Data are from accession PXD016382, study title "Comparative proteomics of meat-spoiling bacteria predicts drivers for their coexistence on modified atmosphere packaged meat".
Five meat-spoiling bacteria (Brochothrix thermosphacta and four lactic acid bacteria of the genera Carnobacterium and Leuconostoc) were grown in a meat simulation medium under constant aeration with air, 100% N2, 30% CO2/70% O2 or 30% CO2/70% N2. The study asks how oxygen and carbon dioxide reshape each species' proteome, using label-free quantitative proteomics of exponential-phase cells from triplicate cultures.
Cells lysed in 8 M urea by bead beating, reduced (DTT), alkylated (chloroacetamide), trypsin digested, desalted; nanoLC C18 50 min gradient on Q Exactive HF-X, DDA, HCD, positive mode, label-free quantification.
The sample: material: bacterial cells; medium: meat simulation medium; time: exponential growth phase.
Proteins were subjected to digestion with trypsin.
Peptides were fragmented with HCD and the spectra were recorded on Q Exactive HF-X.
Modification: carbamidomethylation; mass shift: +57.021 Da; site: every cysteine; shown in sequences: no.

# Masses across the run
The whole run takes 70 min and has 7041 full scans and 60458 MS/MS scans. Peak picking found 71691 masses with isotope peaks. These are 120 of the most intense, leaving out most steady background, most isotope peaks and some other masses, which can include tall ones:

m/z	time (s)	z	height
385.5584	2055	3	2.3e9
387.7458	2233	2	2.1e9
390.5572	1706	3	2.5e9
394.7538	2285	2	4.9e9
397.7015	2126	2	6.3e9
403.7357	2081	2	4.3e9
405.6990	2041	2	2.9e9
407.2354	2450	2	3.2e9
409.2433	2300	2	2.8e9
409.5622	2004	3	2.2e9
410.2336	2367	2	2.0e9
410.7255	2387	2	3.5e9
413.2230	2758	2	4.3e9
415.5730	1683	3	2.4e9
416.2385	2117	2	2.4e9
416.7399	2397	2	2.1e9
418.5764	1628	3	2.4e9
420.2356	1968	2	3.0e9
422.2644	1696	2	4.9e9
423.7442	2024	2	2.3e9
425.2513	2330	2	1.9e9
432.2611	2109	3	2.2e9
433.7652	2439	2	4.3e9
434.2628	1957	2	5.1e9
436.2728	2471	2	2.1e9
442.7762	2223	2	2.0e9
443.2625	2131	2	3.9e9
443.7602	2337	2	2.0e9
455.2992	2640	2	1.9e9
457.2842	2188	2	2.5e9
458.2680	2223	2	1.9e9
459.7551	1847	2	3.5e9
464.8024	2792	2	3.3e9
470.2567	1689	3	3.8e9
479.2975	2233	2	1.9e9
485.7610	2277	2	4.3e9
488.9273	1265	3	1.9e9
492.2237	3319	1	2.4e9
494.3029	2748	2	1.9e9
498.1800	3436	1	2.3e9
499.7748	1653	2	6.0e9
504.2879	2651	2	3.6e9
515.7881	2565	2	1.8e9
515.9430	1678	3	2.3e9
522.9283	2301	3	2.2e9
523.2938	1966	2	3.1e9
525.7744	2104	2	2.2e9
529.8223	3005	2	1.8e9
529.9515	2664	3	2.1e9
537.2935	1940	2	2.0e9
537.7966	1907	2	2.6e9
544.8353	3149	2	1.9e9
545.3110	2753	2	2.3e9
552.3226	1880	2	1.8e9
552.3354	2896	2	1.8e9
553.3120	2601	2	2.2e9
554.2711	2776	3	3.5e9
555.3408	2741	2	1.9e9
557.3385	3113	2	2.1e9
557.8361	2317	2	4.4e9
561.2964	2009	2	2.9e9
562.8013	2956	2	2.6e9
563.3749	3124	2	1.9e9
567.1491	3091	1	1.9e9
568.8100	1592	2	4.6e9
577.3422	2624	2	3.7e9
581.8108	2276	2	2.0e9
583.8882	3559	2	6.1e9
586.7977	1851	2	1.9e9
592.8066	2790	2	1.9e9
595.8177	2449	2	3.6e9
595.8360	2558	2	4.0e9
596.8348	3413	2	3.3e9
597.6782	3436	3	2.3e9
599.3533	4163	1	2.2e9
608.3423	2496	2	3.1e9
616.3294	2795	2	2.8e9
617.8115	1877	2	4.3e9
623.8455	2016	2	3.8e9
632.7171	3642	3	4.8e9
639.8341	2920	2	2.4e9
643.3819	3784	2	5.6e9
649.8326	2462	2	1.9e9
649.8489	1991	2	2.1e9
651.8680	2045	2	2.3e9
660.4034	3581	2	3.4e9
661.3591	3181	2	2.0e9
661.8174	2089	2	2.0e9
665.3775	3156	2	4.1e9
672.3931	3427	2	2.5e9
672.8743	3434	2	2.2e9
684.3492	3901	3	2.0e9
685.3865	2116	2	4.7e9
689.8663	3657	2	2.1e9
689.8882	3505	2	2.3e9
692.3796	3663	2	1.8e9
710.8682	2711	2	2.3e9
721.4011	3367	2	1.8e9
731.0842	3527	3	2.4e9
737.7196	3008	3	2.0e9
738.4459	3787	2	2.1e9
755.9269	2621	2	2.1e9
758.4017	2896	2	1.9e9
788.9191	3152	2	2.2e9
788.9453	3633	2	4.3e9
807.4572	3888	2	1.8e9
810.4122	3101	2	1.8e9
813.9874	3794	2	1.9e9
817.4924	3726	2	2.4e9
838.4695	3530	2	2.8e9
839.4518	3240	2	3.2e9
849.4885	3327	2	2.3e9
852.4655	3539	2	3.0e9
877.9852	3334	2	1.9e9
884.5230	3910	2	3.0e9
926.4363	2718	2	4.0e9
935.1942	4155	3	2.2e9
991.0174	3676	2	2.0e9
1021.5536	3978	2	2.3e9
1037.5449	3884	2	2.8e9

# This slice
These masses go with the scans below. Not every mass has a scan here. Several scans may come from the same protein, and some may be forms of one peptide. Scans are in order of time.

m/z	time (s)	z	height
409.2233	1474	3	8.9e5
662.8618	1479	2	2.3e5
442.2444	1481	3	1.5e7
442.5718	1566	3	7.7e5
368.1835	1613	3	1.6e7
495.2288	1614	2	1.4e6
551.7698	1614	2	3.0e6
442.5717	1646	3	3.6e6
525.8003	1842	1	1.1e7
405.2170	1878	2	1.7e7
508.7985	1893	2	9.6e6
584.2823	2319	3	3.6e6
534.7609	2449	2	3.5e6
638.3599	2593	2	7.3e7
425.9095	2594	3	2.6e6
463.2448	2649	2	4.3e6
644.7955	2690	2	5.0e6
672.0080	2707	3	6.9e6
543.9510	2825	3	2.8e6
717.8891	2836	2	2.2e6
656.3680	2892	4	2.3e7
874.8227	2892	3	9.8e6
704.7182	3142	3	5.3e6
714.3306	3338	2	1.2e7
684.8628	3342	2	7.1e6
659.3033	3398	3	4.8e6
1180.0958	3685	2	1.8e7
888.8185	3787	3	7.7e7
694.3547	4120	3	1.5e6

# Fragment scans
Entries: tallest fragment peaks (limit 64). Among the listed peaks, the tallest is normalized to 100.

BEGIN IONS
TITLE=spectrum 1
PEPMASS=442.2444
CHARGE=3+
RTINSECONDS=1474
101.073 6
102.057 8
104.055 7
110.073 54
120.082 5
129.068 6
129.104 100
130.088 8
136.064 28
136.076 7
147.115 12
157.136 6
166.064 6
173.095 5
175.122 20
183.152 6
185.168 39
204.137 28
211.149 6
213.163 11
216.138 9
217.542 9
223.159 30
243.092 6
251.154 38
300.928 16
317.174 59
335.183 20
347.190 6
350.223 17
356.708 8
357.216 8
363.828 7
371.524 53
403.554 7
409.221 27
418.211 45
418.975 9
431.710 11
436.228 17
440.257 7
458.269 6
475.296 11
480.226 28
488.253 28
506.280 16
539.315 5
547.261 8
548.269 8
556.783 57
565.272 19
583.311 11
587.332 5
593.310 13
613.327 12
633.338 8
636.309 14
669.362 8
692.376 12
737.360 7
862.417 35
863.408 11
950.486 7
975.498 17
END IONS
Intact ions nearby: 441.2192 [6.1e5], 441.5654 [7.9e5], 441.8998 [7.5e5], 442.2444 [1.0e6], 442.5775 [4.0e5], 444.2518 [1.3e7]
Call: VLHINDSKNER 0.99
Ions assigned:
317.174 y5²⁺
556.783 y9²⁺
110.073 immonium H
371.524 y9³⁺
418.211 y3
185.168 a2
251.154 LH internal
862.417 y7
223.159 LH-CO internal
488.253 y8²⁺
480.226 HIND internal
409.221 y10³⁺
175.122 y1
350.223 b3
975.498 y8
692.376 b6
613.327 y10²⁺
213.163 b2
431.710 y7²⁺
216.138 SK internal
633.338 y5
548.269 y9-NH3²⁺
102.057 immonium E
Looks chimeric with: KVETQTAETMGK, charge 3, m/z 441.57; its peaks: y1 147.115, y2 204.137, b3 357.216, y4 436.228, b4 458.269, y5 565.272, y6 636.309, y7 737.360

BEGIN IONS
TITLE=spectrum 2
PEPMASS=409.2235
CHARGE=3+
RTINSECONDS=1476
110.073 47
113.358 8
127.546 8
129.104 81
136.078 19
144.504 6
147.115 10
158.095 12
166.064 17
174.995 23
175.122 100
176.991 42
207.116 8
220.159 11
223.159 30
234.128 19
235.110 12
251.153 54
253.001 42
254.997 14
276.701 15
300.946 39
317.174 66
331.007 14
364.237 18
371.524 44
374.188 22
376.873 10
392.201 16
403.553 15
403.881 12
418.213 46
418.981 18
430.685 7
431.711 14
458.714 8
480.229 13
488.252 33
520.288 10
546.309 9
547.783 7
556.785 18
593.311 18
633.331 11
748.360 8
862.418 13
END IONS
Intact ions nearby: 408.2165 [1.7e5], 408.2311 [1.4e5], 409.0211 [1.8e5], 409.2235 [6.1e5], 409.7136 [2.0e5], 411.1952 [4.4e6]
Against scan 1, the neutral mass is about 99.06 Da lighter. Recurring here: that scan's y3, y5, y5²⁺, y7, y7²⁺, y8²⁺, y9²⁺ and y9³⁺. Moved by the same mass: scan 1's b3 to 251.153 (b2 here), b6 to 593.311 (b5 here).
Call: LHINDSKNER 0.90
Ions assigned:
175.122 y1
317.174 y5²⁺
251.153 b2
110.073 immonium H
418.213 y3
371.524 y9³⁺
488.252 y8²⁺
223.159 a2
364.237 b3
556.785 y9²⁺
593.311 b5
431.711 y7²⁺
480.229 HIND internal
862.418 y7
158.095 y1-NH3
633.331 y5
546.309 y4
748.360 y6
547.783 y9-H2O²⁺

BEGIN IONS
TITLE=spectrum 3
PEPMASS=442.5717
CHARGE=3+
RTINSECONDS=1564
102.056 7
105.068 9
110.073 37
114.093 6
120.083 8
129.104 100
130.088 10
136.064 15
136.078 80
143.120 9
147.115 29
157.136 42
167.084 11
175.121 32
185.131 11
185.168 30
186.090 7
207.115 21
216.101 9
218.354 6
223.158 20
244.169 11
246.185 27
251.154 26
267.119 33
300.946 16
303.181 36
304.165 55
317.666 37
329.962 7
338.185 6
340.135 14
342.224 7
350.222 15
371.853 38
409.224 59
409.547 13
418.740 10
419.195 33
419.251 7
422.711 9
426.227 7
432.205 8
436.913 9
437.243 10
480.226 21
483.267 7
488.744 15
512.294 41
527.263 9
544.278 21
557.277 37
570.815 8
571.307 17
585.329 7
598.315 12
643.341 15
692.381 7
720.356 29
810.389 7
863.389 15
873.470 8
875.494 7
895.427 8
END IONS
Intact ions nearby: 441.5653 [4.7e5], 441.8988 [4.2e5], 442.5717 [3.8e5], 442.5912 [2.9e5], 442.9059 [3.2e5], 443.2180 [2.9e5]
Against scan 1, this peptide measures about 0.98 Da heavier. Shared peaks include scan 1's b3, b6 and y1. Moved by the same mass, divided by the ion's charge: scan 1's y3 to 419.195, y5²⁺ to 317.666, y7 to 863.389, y7²⁺ to 432.205, y8²⁺ to 488.744.
Call: VLHINDSKN[+0.9840]ER 0.99
Ions assigned:
304.165 y2
371.853 y9³⁺
317.666 y5²⁺
110.073 immonium H
557.277 y9²⁺
419.195 y3
175.121 y1
185.168 a2
480.226 y8-NH3²⁺
350.222 b3
488.744 y8²⁺
863.389 y7
409.547 y10³⁺
432.205 y7²⁺
692.381 b6
102.056 immonium E
338.185 b6-NH3²⁺

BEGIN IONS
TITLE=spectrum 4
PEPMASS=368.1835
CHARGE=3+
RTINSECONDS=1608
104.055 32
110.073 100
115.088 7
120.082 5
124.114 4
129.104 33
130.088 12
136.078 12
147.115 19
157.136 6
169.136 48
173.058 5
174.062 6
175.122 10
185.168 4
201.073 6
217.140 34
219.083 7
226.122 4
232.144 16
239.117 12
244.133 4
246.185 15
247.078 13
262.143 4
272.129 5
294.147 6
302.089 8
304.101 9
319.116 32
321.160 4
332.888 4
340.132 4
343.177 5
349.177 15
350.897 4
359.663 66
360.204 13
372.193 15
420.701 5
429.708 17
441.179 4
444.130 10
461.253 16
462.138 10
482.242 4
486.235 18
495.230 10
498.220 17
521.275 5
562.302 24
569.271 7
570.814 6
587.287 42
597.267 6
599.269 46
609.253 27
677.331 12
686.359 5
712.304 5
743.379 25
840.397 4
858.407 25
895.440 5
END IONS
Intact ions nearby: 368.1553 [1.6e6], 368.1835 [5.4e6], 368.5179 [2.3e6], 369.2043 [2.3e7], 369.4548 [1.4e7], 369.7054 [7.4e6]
Call: IMDGVTHSDK 0.99
Ions assigned:
110.073 immonium H
587.287 y5
217.140 a2
129.104 y1-H2O
104.055 immonium M
743.379 y7
858.407 y8
147.115 y1
486.235 y4
429.708 y8²⁺
372.193 y7²⁺
349.177 y3
247.078 MD internal
130.088 y1-NH3
239.117 TH internal
495.230 y9²⁺
304.101 MDG internal
219.083 MD-CO internal
569.271 y5-H2O
294.147 y5²⁺
173.058 DG internal
686.359 y6
272.129 DGV internal
420.701 y8-H2O²⁺
244.133 y2-H2O
340.132 HSD internal
441.179 THSD internal
840.397 y8-H2O
262.143 y2

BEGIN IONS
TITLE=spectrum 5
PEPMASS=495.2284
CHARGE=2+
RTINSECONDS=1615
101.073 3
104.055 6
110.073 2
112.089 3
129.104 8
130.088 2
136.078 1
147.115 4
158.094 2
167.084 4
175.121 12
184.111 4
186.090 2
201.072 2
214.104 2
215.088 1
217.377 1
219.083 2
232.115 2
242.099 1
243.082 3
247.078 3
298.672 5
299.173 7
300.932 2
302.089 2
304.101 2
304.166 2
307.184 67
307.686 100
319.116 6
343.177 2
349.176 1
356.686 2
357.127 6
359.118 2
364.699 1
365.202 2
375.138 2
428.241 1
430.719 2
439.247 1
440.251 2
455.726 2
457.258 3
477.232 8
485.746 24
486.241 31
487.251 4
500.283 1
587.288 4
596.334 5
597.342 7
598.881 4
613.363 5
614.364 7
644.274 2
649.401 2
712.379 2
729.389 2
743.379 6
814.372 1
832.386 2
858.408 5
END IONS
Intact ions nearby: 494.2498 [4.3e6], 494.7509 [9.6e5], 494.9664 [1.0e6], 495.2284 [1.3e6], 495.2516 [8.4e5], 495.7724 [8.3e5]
Relative to scan 4, this peptide measures about 113.09 Da lighter. The two peak together, so the shorter may have broken off the longer in the ion source. The peaks in common include scan 4's y1, y3, y4, y5, y7 and y8.
Call: MDGVTHSDK 0.85
Ions assigned:
486.241 y4
129.104 y1-H2O
104.055 immonium M
743.379 y7
858.408 y8
587.288 y5
147.115 y1
247.078 b2
130.088 y1-NH3
219.083 a2
304.101 b3
110.073 immonium H
349.176 y3

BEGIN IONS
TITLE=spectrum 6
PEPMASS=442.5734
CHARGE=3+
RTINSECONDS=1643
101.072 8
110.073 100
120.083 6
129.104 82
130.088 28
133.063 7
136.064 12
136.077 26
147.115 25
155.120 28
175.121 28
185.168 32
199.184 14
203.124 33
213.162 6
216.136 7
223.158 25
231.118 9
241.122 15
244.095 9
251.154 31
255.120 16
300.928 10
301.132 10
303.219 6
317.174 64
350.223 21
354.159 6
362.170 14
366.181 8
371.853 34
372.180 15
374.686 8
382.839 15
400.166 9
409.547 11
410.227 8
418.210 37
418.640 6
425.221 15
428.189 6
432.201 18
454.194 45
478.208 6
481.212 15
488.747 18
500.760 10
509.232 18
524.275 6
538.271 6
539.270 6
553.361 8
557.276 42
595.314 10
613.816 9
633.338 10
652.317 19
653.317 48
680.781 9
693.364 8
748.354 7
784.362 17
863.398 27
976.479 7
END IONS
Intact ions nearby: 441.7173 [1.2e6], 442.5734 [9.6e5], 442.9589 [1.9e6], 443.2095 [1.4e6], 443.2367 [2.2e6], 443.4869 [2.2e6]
Same precursor as scan 3. A modification may sit on another residue here, which would move the fragments between the two sites. The peaks in common include that scan's b3, y1, y7, y7²⁺, y8²⁺, y9²⁺, y9³⁺ and y10³⁺.
Call: VLHIN[+0.9840]DSKNER 0.99
Ions assigned:
110.073 immonium H
317.174 y5²⁺
557.276 y9²⁺
418.210 y3
371.853 y9³⁺
185.168 a2
175.121 y1
863.398 y7
350.223 b3
432.201 y7²⁺
488.747 y8²⁺
481.212 HIN[+0.9840]D internal
409.547 y10³⁺
633.338 y5
613.816 y10²⁺
366.181 HIN[+0.9840] internal
374.686 y6²⁺
693.364 b6
976.479 y8
213.162 b2

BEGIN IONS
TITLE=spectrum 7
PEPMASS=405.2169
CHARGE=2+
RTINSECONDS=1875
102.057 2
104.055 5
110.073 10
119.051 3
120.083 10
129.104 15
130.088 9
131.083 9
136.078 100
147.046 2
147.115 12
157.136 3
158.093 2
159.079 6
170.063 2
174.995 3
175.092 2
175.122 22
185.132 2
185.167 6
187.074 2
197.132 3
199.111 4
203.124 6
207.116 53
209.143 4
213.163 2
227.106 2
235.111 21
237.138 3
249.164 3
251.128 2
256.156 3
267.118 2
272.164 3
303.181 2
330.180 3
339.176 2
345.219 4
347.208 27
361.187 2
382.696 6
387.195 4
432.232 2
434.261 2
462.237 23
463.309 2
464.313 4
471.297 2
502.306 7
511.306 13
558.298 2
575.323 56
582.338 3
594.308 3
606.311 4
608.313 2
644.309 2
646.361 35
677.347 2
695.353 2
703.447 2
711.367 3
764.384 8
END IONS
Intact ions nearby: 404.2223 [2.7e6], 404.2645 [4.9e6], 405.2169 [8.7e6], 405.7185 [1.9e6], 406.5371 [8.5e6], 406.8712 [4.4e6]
Call: YALDTAR 0.98
Ions assigned:
136.078 immonium Y
575.323 y5
207.116 a2
646.361 y6
347.208 y3
462.237 y4
175.122 y1
235.111 b2
157.136 AL-CO internal
185.132 AL internal
558.298 y5-NH3
158.093 y1-NH3

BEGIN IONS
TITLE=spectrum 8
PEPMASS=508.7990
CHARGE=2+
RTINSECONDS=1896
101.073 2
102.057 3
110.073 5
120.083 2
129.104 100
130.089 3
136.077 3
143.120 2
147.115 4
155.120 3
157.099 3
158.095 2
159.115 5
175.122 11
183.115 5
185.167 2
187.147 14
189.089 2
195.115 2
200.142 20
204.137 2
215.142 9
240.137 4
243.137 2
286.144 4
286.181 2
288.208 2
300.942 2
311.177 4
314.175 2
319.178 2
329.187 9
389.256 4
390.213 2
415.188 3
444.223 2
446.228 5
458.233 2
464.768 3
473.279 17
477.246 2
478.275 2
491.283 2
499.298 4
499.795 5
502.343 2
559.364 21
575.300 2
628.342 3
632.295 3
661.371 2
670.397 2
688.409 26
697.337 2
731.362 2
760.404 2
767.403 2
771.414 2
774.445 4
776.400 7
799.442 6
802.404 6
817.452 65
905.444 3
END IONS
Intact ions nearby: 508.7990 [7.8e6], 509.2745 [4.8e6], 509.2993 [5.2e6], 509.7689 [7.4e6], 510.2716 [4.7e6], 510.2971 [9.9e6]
Call: AKEEGLTLR 0.99
Ions assigned:
817.452 y7
688.409 y6
559.364 y5
200.142 b2
473.279 y8²⁺
175.122 y1
329.187 b3
799.442 y7-H2O
499.795 p-H2O²⁺
183.115 b2-NH3
311.177 b3-H2O
389.256 y3
464.768 y8-NH3²⁺
102.057 immonium E
628.342 b6
458.233 b4
502.343 y4
288.208 y2
670.397 y6-H2O
158.095 y1-NH3
Looks chimeric with: TIAVGEPSDK, charge 2, m/z 508.77; its peaks: y1 147.115, b2 215.142, b3 286.181, y4 446.228, y6 632.295, y7 731.362, y8 802.404

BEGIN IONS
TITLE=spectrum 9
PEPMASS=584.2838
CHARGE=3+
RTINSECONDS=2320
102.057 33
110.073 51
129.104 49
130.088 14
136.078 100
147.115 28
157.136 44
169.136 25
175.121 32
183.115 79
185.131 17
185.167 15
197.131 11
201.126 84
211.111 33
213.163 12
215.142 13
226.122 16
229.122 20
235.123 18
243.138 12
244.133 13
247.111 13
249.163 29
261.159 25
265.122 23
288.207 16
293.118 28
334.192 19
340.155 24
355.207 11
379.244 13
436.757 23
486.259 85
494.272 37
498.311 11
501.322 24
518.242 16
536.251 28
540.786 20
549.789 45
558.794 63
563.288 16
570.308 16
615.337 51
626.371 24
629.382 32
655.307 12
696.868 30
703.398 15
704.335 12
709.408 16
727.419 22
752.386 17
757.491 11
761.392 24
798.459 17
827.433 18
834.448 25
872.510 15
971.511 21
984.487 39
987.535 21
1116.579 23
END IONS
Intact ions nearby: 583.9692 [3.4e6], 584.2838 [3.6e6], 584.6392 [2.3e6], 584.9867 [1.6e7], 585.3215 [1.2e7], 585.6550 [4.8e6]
Call: HPSVDPATSTNFDAYK with an M+1 precursor 0.55
Ions assigned:
136.078 immonium Y
110.073 immonium H
129.104 y1-H2O
211.111 b4²⁺
536.251 b5
147.115 y1
235.123 b2
518.242 b5-H2O
130.088 y1-NH3
704.335 b7

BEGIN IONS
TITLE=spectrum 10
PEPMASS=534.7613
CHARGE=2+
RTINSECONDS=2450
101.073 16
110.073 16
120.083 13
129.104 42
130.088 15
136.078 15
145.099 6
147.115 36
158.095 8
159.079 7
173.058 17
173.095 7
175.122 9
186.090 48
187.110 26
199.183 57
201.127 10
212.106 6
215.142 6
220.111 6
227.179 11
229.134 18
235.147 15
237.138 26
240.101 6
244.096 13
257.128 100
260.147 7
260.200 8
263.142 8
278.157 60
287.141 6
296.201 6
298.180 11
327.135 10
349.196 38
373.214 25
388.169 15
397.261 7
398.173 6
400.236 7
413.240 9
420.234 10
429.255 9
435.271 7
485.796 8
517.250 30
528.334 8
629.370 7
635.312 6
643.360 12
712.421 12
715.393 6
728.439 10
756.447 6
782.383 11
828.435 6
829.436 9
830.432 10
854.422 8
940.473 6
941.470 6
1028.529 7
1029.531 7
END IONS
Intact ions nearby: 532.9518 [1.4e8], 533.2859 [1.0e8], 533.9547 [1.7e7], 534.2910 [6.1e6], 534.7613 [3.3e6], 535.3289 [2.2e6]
Call: TGQFFDPEK 0.90
Ions assigned:
129.104 y1-H2O
147.115 y1
373.214 y3
101.073 immonium Q
130.088 y1-NH3
120.083 immonium F
782.383 y6
159.079 b2
635.312 y5
287.141 b3

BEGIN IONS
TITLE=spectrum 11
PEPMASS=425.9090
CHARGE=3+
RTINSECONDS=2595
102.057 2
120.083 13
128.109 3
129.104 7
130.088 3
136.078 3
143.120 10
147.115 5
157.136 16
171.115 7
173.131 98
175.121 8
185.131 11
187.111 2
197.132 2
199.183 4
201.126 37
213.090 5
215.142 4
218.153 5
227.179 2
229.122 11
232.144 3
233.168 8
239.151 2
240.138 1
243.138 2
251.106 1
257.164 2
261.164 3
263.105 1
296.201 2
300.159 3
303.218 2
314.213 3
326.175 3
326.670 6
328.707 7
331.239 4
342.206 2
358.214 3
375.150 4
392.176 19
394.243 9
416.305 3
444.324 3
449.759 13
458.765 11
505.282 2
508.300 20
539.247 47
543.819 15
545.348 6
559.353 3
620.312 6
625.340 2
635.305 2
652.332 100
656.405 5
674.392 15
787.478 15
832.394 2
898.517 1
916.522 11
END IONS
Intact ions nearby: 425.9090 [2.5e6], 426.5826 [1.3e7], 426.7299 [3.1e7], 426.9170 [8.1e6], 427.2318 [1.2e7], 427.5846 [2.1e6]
Call: KQTFDPDILAK 0.99
Ions assigned:
201.126 y2-NH3
120.083 immonium F
328.707 y6²⁺
129.104 y1-H2O
620.312 b5
656.405 y6
147.115 y1
218.153 y2
331.239 y3
314.213 y3-NH3
559.353 y5
358.214 b3
444.324 y4
130.088 y1-NH3
239.151 b2-H2O
257.164 b2
505.282 b4
832.394 b7
240.138 b2-NH3

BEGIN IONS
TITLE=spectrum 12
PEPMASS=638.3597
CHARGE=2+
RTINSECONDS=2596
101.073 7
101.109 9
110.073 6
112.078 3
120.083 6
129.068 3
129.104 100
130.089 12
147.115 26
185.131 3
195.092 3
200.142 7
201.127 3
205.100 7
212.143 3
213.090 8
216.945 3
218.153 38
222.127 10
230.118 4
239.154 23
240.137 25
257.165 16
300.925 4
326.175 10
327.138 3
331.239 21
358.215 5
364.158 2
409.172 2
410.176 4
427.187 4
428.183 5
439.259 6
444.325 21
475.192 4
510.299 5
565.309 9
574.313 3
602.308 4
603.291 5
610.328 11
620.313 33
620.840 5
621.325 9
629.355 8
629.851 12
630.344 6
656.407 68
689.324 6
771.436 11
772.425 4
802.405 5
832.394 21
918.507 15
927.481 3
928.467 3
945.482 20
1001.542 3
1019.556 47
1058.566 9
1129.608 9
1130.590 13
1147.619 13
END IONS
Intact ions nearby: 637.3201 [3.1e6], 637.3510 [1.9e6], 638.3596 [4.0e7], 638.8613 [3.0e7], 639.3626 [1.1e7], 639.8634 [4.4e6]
Same neutral mass as scan 11, at another charge and at about the same time. The peaks in common include scan 11's b3, b5, b7, y1, y2, y3, y4 and y6.
Call: KQTFDPDILAK 0.99
Ions assigned:
129.104 y1-H2O
656.407 y6
1019.556 y9
218.153 y2
620.313 b5
147.115 y1
240.137 b2-NH3
239.154 b2-H2O
832.394 b7
444.325 y4
331.239 y3
945.482 b8
257.165 b2
918.507 y8
1130.590 y10-NH3
1147.619 y10
130.089 y1-NH3
629.851 p-NH3²⁺
771.436 y7
326.175 PDI internal
565.309 b10²⁺
1129.608 b10
101.109 a1
1058.566 b9
213.090 DP internal
629.355 p-H2O²⁺
200.142 y2-H2O
101.073 immonium Q
439.259 PDIL internal
120.083 immonium F
358.215 b3
603.291 b5-NH3
510.299 PDILA internal
602.308 b5-H2O
475.192 FDPD internal
230.118 QT internal
1001.542 y9-H2O
574.313 y10²⁺
185.131 LA internal
201.127 y2-NH3
364.158 TFD internal

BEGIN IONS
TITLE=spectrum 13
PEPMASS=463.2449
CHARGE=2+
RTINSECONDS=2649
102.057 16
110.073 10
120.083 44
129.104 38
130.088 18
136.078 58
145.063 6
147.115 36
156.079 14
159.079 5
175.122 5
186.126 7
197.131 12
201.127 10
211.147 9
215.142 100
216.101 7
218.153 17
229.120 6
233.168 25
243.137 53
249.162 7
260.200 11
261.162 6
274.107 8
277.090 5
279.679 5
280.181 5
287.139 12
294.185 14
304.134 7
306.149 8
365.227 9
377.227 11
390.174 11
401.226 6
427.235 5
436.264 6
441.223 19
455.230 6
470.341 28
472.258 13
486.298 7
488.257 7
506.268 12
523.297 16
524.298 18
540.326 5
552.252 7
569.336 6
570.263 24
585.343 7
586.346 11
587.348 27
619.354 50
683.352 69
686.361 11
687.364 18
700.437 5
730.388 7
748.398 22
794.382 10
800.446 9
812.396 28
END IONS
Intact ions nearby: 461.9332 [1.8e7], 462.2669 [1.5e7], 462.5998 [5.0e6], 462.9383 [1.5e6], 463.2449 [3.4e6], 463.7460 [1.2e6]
Call: LEIEM[+15.9949]FK 0.99
Ions assigned:
215.142 a2
683.352 y5
243.137 b2
619.354 y5-CH4SO
120.083 immonium F
129.104 y1-H2O
147.115 y1
812.396 y6
570.263 y4
748.398 y6-CH4SO
441.223 y3
130.088 y1-NH3
102.057 immonium E
294.185 y2
506.268 y4-CH4SO
390.174 IEM[+15.9949] internal
794.382 y6-H2O
552.252 y4-H2O
Looks chimeric with: GKSQAILYSAFAK, charge 3, m/z 461.93; its peaks: b2 186.126, y2 218.153, y4 436.264, b5 472.258, y5 523.297, b6 585.343, y6 686.361

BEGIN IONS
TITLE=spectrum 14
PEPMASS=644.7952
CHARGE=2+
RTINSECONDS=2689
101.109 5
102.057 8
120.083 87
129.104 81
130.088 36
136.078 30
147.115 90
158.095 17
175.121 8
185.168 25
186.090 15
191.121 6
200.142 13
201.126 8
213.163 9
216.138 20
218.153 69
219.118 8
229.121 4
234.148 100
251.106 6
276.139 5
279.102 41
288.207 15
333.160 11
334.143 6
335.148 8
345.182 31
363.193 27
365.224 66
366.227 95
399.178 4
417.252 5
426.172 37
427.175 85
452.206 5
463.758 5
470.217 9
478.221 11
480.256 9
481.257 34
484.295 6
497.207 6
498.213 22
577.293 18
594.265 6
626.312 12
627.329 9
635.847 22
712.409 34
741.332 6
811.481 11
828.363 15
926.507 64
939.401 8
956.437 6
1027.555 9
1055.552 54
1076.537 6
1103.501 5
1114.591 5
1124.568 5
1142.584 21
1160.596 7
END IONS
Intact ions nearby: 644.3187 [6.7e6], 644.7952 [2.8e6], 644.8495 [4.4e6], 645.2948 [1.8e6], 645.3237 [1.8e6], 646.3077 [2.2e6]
Call: NAFQSFSDNMK 0.99
Ions assigned:
147.115 y1
120.083 immonium F
129.104 y1-H2O
130.088 y1-NH3
158.095 a2
186.090 b2
828.363 y7
333.160 b3
939.401 y8-NH3
956.437 y8
741.332 y6
594.265 y5
1103.501 y9
101.109 immonium K

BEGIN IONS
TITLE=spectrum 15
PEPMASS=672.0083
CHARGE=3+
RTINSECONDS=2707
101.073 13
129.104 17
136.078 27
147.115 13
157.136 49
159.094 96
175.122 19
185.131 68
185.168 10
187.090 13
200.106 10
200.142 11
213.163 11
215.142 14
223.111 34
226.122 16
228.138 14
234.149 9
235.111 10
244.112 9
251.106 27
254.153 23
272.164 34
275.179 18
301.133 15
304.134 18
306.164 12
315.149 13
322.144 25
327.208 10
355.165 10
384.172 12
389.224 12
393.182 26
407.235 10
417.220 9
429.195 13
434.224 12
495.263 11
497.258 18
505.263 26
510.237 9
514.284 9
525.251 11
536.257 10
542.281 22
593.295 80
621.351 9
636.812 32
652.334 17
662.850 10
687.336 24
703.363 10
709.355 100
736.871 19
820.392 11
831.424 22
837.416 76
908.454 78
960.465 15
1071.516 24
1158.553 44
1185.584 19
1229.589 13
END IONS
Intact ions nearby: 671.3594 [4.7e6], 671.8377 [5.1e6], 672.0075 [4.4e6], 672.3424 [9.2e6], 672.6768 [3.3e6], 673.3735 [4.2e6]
Call: AGWNLVTSPQEGAAHNFSK 0.99
Ions assigned:
159.094 immonium W
593.295 y11²⁺
636.812 y12²⁺
687.336 y13²⁺
542.281 b5
831.424 y8
736.871 y14²⁺
1185.584 y11
129.104 y1-H2O
960.465 y9
315.149 b3
147.115 y1
101.073 a2
429.195 b4
525.251 b5-NH3
495.263 y4
536.257 y10-NH3²⁺
327.208 NLV internal
355.165 PQE internal
703.363 y6
200.106 GAA internal
234.149 y2
514.284 a5
Looks chimeric with: IASYAQGFAQMR, charge 2, m/z 671.84; its peaks: y1 175.122, b2 185.131, b3 272.164, y2 306.164, y3 434.224, y4 505.263, y5 652.334, y6 709.355, y7 837.416, y8 908.454, y9 1071.516, y10 1158.553, y11 1229.589

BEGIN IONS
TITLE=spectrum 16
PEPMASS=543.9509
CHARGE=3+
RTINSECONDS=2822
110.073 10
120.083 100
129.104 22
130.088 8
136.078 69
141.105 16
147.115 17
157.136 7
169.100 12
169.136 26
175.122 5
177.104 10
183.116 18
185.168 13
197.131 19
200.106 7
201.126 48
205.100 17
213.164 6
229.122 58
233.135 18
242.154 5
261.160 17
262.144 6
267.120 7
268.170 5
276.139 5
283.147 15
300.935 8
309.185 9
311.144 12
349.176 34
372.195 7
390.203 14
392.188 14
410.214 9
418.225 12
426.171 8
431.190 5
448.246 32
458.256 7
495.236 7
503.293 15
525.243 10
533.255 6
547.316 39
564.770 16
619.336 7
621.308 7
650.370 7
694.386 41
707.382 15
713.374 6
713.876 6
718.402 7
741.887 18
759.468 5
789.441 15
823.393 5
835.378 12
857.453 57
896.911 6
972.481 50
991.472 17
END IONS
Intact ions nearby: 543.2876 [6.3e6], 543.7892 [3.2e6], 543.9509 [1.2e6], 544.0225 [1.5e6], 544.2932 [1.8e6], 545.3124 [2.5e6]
Call: FGAILHGVGGSTDGWR 0.99
Ions assigned:
120.083 immonium F
741.887 y15²⁺
991.472 y10
205.100 b2
564.770 y11²⁺
418.225 y3
835.378 y8
177.104 a2
110.073 immonium H
621.308 y12²⁺
533.255 y4
713.876 y14²⁺ M+1
713.374 y14²⁺
276.139 b3
242.154 GAI internal
175.122 y1
Looks chimeric with: IDYFVVSDK, charge 2, m/z 543.29; its peaks: y1 147.115, b2 229.122, y2 262.144, y3 349.176, b3 392.188, y4 448.246, y5 547.316, y6 694.386, y7 857.453, y8 972.481

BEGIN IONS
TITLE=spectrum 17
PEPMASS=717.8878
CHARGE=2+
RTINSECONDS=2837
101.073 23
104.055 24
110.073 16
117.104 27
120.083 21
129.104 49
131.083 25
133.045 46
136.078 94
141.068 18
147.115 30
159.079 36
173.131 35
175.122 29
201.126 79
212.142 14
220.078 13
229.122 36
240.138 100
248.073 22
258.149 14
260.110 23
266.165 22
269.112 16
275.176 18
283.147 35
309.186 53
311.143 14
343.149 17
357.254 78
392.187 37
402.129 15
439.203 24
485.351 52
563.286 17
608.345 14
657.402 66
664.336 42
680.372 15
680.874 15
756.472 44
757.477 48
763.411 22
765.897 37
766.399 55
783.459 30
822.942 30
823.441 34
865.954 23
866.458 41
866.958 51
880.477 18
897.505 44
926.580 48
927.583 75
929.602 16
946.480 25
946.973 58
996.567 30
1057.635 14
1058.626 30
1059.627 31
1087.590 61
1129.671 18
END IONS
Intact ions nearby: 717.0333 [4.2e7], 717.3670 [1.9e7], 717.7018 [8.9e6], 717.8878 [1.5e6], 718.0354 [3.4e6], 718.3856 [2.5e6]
Call: YFQVNGPLNVQR 0.90
Ions assigned:
136.078 immonium Y
897.505 y8
283.147 a2
783.459 y7
996.567 y9
175.122 y1
439.203 b3
101.073 immonium Q
120.083 immonium F
880.477 y8-NH3
311.143 b2
Looks chimeric with: GTVCSLGDNDAMGLVGDKPLK, charge 3, m/z 716.36; its peaks: y1 147.115, b2 159.079, b3 258.149, y3 357.254, y4 485.351, y6 657.402, y7 756.472, y9 926.580

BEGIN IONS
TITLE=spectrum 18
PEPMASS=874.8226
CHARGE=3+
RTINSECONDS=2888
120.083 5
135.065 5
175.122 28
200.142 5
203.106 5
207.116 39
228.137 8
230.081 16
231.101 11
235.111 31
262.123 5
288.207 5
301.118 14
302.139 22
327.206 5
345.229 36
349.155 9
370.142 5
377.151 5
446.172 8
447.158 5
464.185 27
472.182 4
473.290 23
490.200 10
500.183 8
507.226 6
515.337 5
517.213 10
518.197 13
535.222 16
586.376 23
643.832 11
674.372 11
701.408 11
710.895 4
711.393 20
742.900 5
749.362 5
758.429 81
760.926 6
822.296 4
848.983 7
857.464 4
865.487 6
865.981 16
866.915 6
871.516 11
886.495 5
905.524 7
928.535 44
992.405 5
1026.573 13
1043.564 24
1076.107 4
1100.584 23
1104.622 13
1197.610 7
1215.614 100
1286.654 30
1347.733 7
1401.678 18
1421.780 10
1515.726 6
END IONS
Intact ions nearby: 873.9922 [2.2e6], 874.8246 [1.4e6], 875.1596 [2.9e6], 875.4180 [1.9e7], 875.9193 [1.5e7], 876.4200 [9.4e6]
Call: TEALGVNQIVLHPGAHVGAGADVGIAR 0.90
Ions assigned:
758.429 y8
175.122 y1
302.139 b3
1026.573 y21²⁺
1104.622 y23²⁺
231.101 b2
701.408 y7
674.372 y15²⁺
228.137 VGA internal
1347.733 y15
848.983 y18²⁺
905.524 y19²⁺
203.106 a2
515.337 y5
886.495 y10
742.900 y16²⁺
1076.107 y22²⁺

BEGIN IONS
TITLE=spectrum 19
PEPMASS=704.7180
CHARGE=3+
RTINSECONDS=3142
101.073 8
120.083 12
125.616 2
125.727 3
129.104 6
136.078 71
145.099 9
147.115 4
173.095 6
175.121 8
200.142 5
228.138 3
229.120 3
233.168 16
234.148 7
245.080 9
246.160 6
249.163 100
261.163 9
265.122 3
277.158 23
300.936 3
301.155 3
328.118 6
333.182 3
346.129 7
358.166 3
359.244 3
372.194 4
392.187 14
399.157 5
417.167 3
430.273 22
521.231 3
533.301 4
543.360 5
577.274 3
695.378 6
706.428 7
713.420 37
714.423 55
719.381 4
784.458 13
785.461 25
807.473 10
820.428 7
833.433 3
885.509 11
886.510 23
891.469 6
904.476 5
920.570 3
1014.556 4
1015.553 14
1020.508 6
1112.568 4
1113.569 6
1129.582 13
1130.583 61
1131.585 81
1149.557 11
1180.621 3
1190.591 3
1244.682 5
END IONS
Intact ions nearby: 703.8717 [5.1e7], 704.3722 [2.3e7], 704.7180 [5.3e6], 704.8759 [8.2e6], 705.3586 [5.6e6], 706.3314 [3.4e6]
Call: TAQALEKDGFEITYLPVSK with an M+2 precursor 0.98
Ions assigned:
136.078 immonium Y
430.273 y4
120.083 immonium F
807.473 y7
145.099 a2
101.073 immonium Q
234.148 y2
706.428 y6
173.095 b2
129.104 y1-H2O
543.360 y5
147.115 y1
372.194 b4
301.155 b3
920.570 y8
1190.591 b11

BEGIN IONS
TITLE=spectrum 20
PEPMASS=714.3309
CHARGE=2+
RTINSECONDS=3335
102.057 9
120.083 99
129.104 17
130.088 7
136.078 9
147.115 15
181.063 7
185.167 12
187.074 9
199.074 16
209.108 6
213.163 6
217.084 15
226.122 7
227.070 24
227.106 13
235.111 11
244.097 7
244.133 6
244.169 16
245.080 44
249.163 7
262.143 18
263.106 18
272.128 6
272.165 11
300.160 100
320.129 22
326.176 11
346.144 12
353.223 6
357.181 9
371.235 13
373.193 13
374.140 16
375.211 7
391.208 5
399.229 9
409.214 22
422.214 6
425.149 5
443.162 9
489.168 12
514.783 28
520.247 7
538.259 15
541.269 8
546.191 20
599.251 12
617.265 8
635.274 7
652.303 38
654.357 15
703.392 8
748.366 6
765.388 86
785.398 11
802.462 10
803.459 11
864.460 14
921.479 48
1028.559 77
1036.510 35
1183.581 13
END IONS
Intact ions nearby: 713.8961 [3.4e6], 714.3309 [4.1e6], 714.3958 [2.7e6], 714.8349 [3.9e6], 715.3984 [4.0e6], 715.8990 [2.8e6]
Call: EDFDGVLNEFDK 0.99
Ions assigned:
120.083 immonium F
765.388 y6
921.479 y8
245.080 b2
652.303 y5
1036.510 y9
227.070 b2-H2O
409.214 y3
320.129 FDG internal
546.191 b5-H2O
263.106 DF internal
262.143 y2
129.104 y1-H2O
374.140 b3-H2O
217.084 a2
147.115 y1
538.259 y4
864.460 y7
1183.581 y10
489.168 b4-H2O
185.167 VL-CO internal
235.111 DF-CO internal
102.057 a1
357.181 LNE internal
635.274 y5-NH3
520.247 y4-H2O
130.088 y1-NH3
244.097 NE internal
213.163 VL internal
748.366 y6-NH3
272.128 DGV internal
244.133 y2-H2O
391.208 y3-H2O

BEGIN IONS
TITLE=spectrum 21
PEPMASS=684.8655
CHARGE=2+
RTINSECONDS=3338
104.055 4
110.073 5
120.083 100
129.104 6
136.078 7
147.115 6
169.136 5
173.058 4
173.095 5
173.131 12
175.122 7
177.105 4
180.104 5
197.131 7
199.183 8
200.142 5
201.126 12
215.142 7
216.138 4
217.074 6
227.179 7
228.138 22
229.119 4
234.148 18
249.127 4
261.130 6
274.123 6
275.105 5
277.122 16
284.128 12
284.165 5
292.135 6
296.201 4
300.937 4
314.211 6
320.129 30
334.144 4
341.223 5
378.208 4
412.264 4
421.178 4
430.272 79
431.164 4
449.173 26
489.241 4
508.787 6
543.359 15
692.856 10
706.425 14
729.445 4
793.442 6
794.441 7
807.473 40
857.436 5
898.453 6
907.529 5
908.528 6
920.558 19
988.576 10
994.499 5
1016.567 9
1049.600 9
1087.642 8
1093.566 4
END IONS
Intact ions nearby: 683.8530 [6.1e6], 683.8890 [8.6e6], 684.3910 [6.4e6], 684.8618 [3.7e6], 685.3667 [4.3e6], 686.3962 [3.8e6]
Call: DGFEITYLPVSK 0.99
Ions assigned:
120.083 immonium F
430.272 y4
807.473 y7
320.129 b3
449.173 b4
920.558 y8
234.148 y2
277.122 FE internal
543.359 y5
706.425 y6
1049.600 y9
197.131 PV internal
215.142 IT internal
136.078 immonium Y
147.115 y1
129.104 y1-H2O
292.135 a3
284.165 PVS internal
169.136 PV-CO internal
421.178 a4
216.138 y2-H2O
249.127 FE-CO internal
173.058 b2
378.208 ITY internal
412.264 y4-H2O
431.164 b4-H2O
334.144 GFE internal

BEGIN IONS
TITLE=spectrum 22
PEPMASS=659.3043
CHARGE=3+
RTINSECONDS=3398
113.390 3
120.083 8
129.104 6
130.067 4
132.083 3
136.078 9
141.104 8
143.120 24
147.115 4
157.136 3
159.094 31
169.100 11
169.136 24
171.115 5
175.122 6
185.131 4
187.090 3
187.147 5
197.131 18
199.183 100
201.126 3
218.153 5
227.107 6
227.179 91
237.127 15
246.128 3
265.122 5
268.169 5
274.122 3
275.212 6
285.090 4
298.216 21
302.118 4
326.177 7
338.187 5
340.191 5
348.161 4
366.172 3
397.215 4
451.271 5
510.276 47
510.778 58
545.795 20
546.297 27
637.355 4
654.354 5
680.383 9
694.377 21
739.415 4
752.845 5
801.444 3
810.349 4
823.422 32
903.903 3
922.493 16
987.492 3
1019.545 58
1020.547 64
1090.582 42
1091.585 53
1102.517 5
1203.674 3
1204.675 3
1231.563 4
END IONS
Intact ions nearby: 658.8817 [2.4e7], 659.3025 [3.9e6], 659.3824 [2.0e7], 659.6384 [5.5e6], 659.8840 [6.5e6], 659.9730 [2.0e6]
Call: GLWDSWEDDAFTYDKK 0.90
Ions assigned:
159.094 immonium W
143.120 a2
136.078 immonium Y
120.083 immonium F
275.212 y2
129.104 y1-H2O
752.845 y12²⁺
171.115 b2
654.354 y5
1102.517 y9
1231.563 y10
147.115 y1
987.492 y8

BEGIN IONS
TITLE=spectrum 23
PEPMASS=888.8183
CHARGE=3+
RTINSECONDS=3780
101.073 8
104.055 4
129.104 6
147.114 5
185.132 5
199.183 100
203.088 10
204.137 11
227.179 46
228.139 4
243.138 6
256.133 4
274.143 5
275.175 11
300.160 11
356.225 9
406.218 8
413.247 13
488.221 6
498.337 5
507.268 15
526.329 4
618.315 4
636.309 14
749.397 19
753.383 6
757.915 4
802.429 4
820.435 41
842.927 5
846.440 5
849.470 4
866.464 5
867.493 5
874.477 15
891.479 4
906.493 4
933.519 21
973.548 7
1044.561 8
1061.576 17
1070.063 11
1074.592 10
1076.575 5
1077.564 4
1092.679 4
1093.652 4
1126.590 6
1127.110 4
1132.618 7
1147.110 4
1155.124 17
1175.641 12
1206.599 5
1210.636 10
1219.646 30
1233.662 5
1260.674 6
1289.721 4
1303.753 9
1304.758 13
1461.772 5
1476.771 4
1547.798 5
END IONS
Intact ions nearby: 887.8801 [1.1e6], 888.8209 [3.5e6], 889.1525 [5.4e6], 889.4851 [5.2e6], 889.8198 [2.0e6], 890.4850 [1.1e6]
Call: IIEGLNQVLHADQTAQIALETMAGK 0.99
Ions assigned:
199.183 a2
227.179 b2
820.435 y8
1219.646 y23²⁺
933.519 y9
749.397 y7
1155.124 y22²⁺
1061.576 y10
507.268 y5
636.309 y6
413.247 b4
300.160 IEG internal
1070.063 y20²⁺
275.175 y3
204.137 y2
1210.636 y23-H2O²⁺
356.225 b3
1044.561 y10-NH3
406.218 y4
101.073 immonium Q
1132.618 y11
243.138 IE internal
129.104 y1-H2O
1126.590 y21²⁺
1233.662 y12
185.132 IA internal
1547.798 y15
842.927 y16²⁺
866.464 b16²⁺
147.114 y1
867.493 b8
498.337 a5
104.055 immonium M
526.329 b5
802.429 b15²⁺
1476.771 y14
757.915 b14-H2O²⁺
228.139 LN internal
Looks chimeric with: MALGDLTTVTEDLQIR, charge 2, m/z 888.48; its peaks: b2 203.088, b5 488.221, y7 874.477, y8 973.548, y9 1074.592, y10 1175.641

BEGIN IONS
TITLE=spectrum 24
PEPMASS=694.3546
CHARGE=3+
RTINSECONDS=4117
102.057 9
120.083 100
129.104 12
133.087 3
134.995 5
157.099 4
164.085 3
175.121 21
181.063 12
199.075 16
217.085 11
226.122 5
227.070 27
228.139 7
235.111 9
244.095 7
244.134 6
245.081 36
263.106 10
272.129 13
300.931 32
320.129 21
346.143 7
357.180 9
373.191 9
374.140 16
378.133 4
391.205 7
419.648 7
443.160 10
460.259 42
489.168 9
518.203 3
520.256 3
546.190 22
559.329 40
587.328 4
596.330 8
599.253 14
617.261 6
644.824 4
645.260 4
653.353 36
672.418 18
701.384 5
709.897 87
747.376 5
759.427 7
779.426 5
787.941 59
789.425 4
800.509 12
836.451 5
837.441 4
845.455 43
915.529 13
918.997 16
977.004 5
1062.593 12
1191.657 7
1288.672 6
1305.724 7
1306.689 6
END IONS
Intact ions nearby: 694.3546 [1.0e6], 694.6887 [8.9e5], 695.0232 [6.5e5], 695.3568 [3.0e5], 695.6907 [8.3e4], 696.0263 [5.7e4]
Compared with scan 20, this peptide measures about 653.39 Da heavier. Recurring here: scan 20's b2. Shifted by that mass: scan 20's y1 to 800.509 (y7 here), y2 to 915.529 (y8 here), y4 to 1191.657 (y10 here).
Call: EDFDGVLNEFDKIVGLDR 0.99
Ions assigned:
120.083 immonium F
709.897 y12²⁺
787.941 y14²⁺
845.455 y15²⁺
460.259 y4
559.329 y5
653.353 y11²⁺
245.081 b2
227.070 b2-H2O
546.190 b5-H2O
320.129 FDG internal
175.121 y1
672.418 y6
918.997 y16²⁺
374.140 b3-H2O
272.129 DGV internal
915.529 y8
800.509 y7
129.104 GV-CO internal
217.085 a2
263.106 DF internal
489.168 b4-H2O
102.057 a1
357.180 LNE internal
235.111 DF-CO internal
596.330 y10²⁺
244.095 NE internal
1191.657 y10
759.427 y13²⁺
391.205 FDK internal
228.139 LN internal
244.134 DK internal
1288.672 y11-NH3
701.384 y12-NH3²⁺
779.426 y14-NH3²⁺
836.451 y15-H2O²⁺
157.099 GV internal
645.260 b6-H2O
378.133 DFD internal
587.328 y10-H2O²⁺

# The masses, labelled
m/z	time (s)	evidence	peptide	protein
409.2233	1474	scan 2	LHINDSKNER	nfo
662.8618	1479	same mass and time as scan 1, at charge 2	VLHINDSKNER	nfo
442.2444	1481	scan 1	VLHINDSKNER	nfo
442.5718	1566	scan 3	VLHINDSKN[+0.9840]ER	nfo
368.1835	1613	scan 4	IMDGVTHSDK	nfo
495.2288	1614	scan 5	MDGVTHSDK	nfo
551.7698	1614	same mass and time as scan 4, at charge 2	IMDGVTHSDK	nfo
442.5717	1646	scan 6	VLHIN[+0.9840]DSKNER	nfo
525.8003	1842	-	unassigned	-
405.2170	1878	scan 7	YALDTAR	cysteine desulfurase (A0A1D2JWW4)
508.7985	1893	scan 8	AKEEGLTLR	LLM class flavin-dependent oxidoreductase (A0A1D2KG42)
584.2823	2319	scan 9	HPSVDPATSTNFDAYK with an M+1 precursor (uncertain)	LLM class flavin-dependent oxidoreductase (A0A1D2KG42), if the peptide is right
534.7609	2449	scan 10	TGQFFDPEK	LLM class flavin-dependent oxidoreductase (A0A1D2KG42)
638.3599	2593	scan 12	KQTFDPDILAK	nfo
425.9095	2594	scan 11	KQTFDPDILAK	nfo
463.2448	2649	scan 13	LEIEM[+15.9949]FK	nfo
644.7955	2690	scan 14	NAFQSFSDNMK	LLM class flavin-dependent oxidoreductase (A0A1D2KG42)
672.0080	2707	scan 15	AGWNLVTSPQEGAAHNFSK	LLM class flavin-dependent oxidoreductase (A0A1D2KG42)
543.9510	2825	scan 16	FGAILHGVGGSTDGWR	LLM class flavin-dependent oxidoreductase (A0A1D2KG42)
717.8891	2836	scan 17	YFQVNGPLNVQR	LLM class flavin-dependent oxidoreductase (A0A1D2KG42)
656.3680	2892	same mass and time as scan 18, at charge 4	TEALGVNQIVLHPGAHVGAGADVGIAR	nfo
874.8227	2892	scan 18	TEALGVNQIVLHPGAHVGAGADVGIAR	nfo
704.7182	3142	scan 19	TAQALEKDGFEITYLPVSK with an M+2 precursor	cysteine desulfurase (A0A1D2JWW4)
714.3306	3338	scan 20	EDFDGVLNEFDK	nfo
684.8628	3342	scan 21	DGFEITYLPVSK	cysteine desulfurase (A0A1D2JWW4)
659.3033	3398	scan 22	GLWDSWEDDAFTYDKK	LLM class flavin-dependent oxidoreductase (A0A1D2KG42)
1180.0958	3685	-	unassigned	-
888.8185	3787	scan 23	IIEGLNQVLHADQTAQIALETMAGK	nfo
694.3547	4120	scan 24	EDFDGVLNEFDKIVGLDR	nfo

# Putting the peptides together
- Scans 1, 2, 3, 4, 5, 6, 11, 12, 13, 18, 20, 23 and 24: 10 peptides of Probable endonuclease 4 (nfo, A0A1D2KD27). These scans cover residues 99-150, 164-173, 192-209, 212-222 and 276-293 of its 297 residues.
- Scans 7, 19 and 21: 3 peptides of cysteine desulfurase (CNY62_09945, A0A1D2JWW4). These scans cover residues 45-51 and 106-124 of its 380 residues.
- Scans 8, 10, 14, 15, 16, 17 and 22: 7 peptides of LLM class flavin-dependent oxidoreductase (CNY62_04940, A0A1D2KG42). These scans cover residues 9-24, 121-139, 161-185, 195-206, 329-339 and 342-350 of its 443 residues. Scan 9 may belong here too.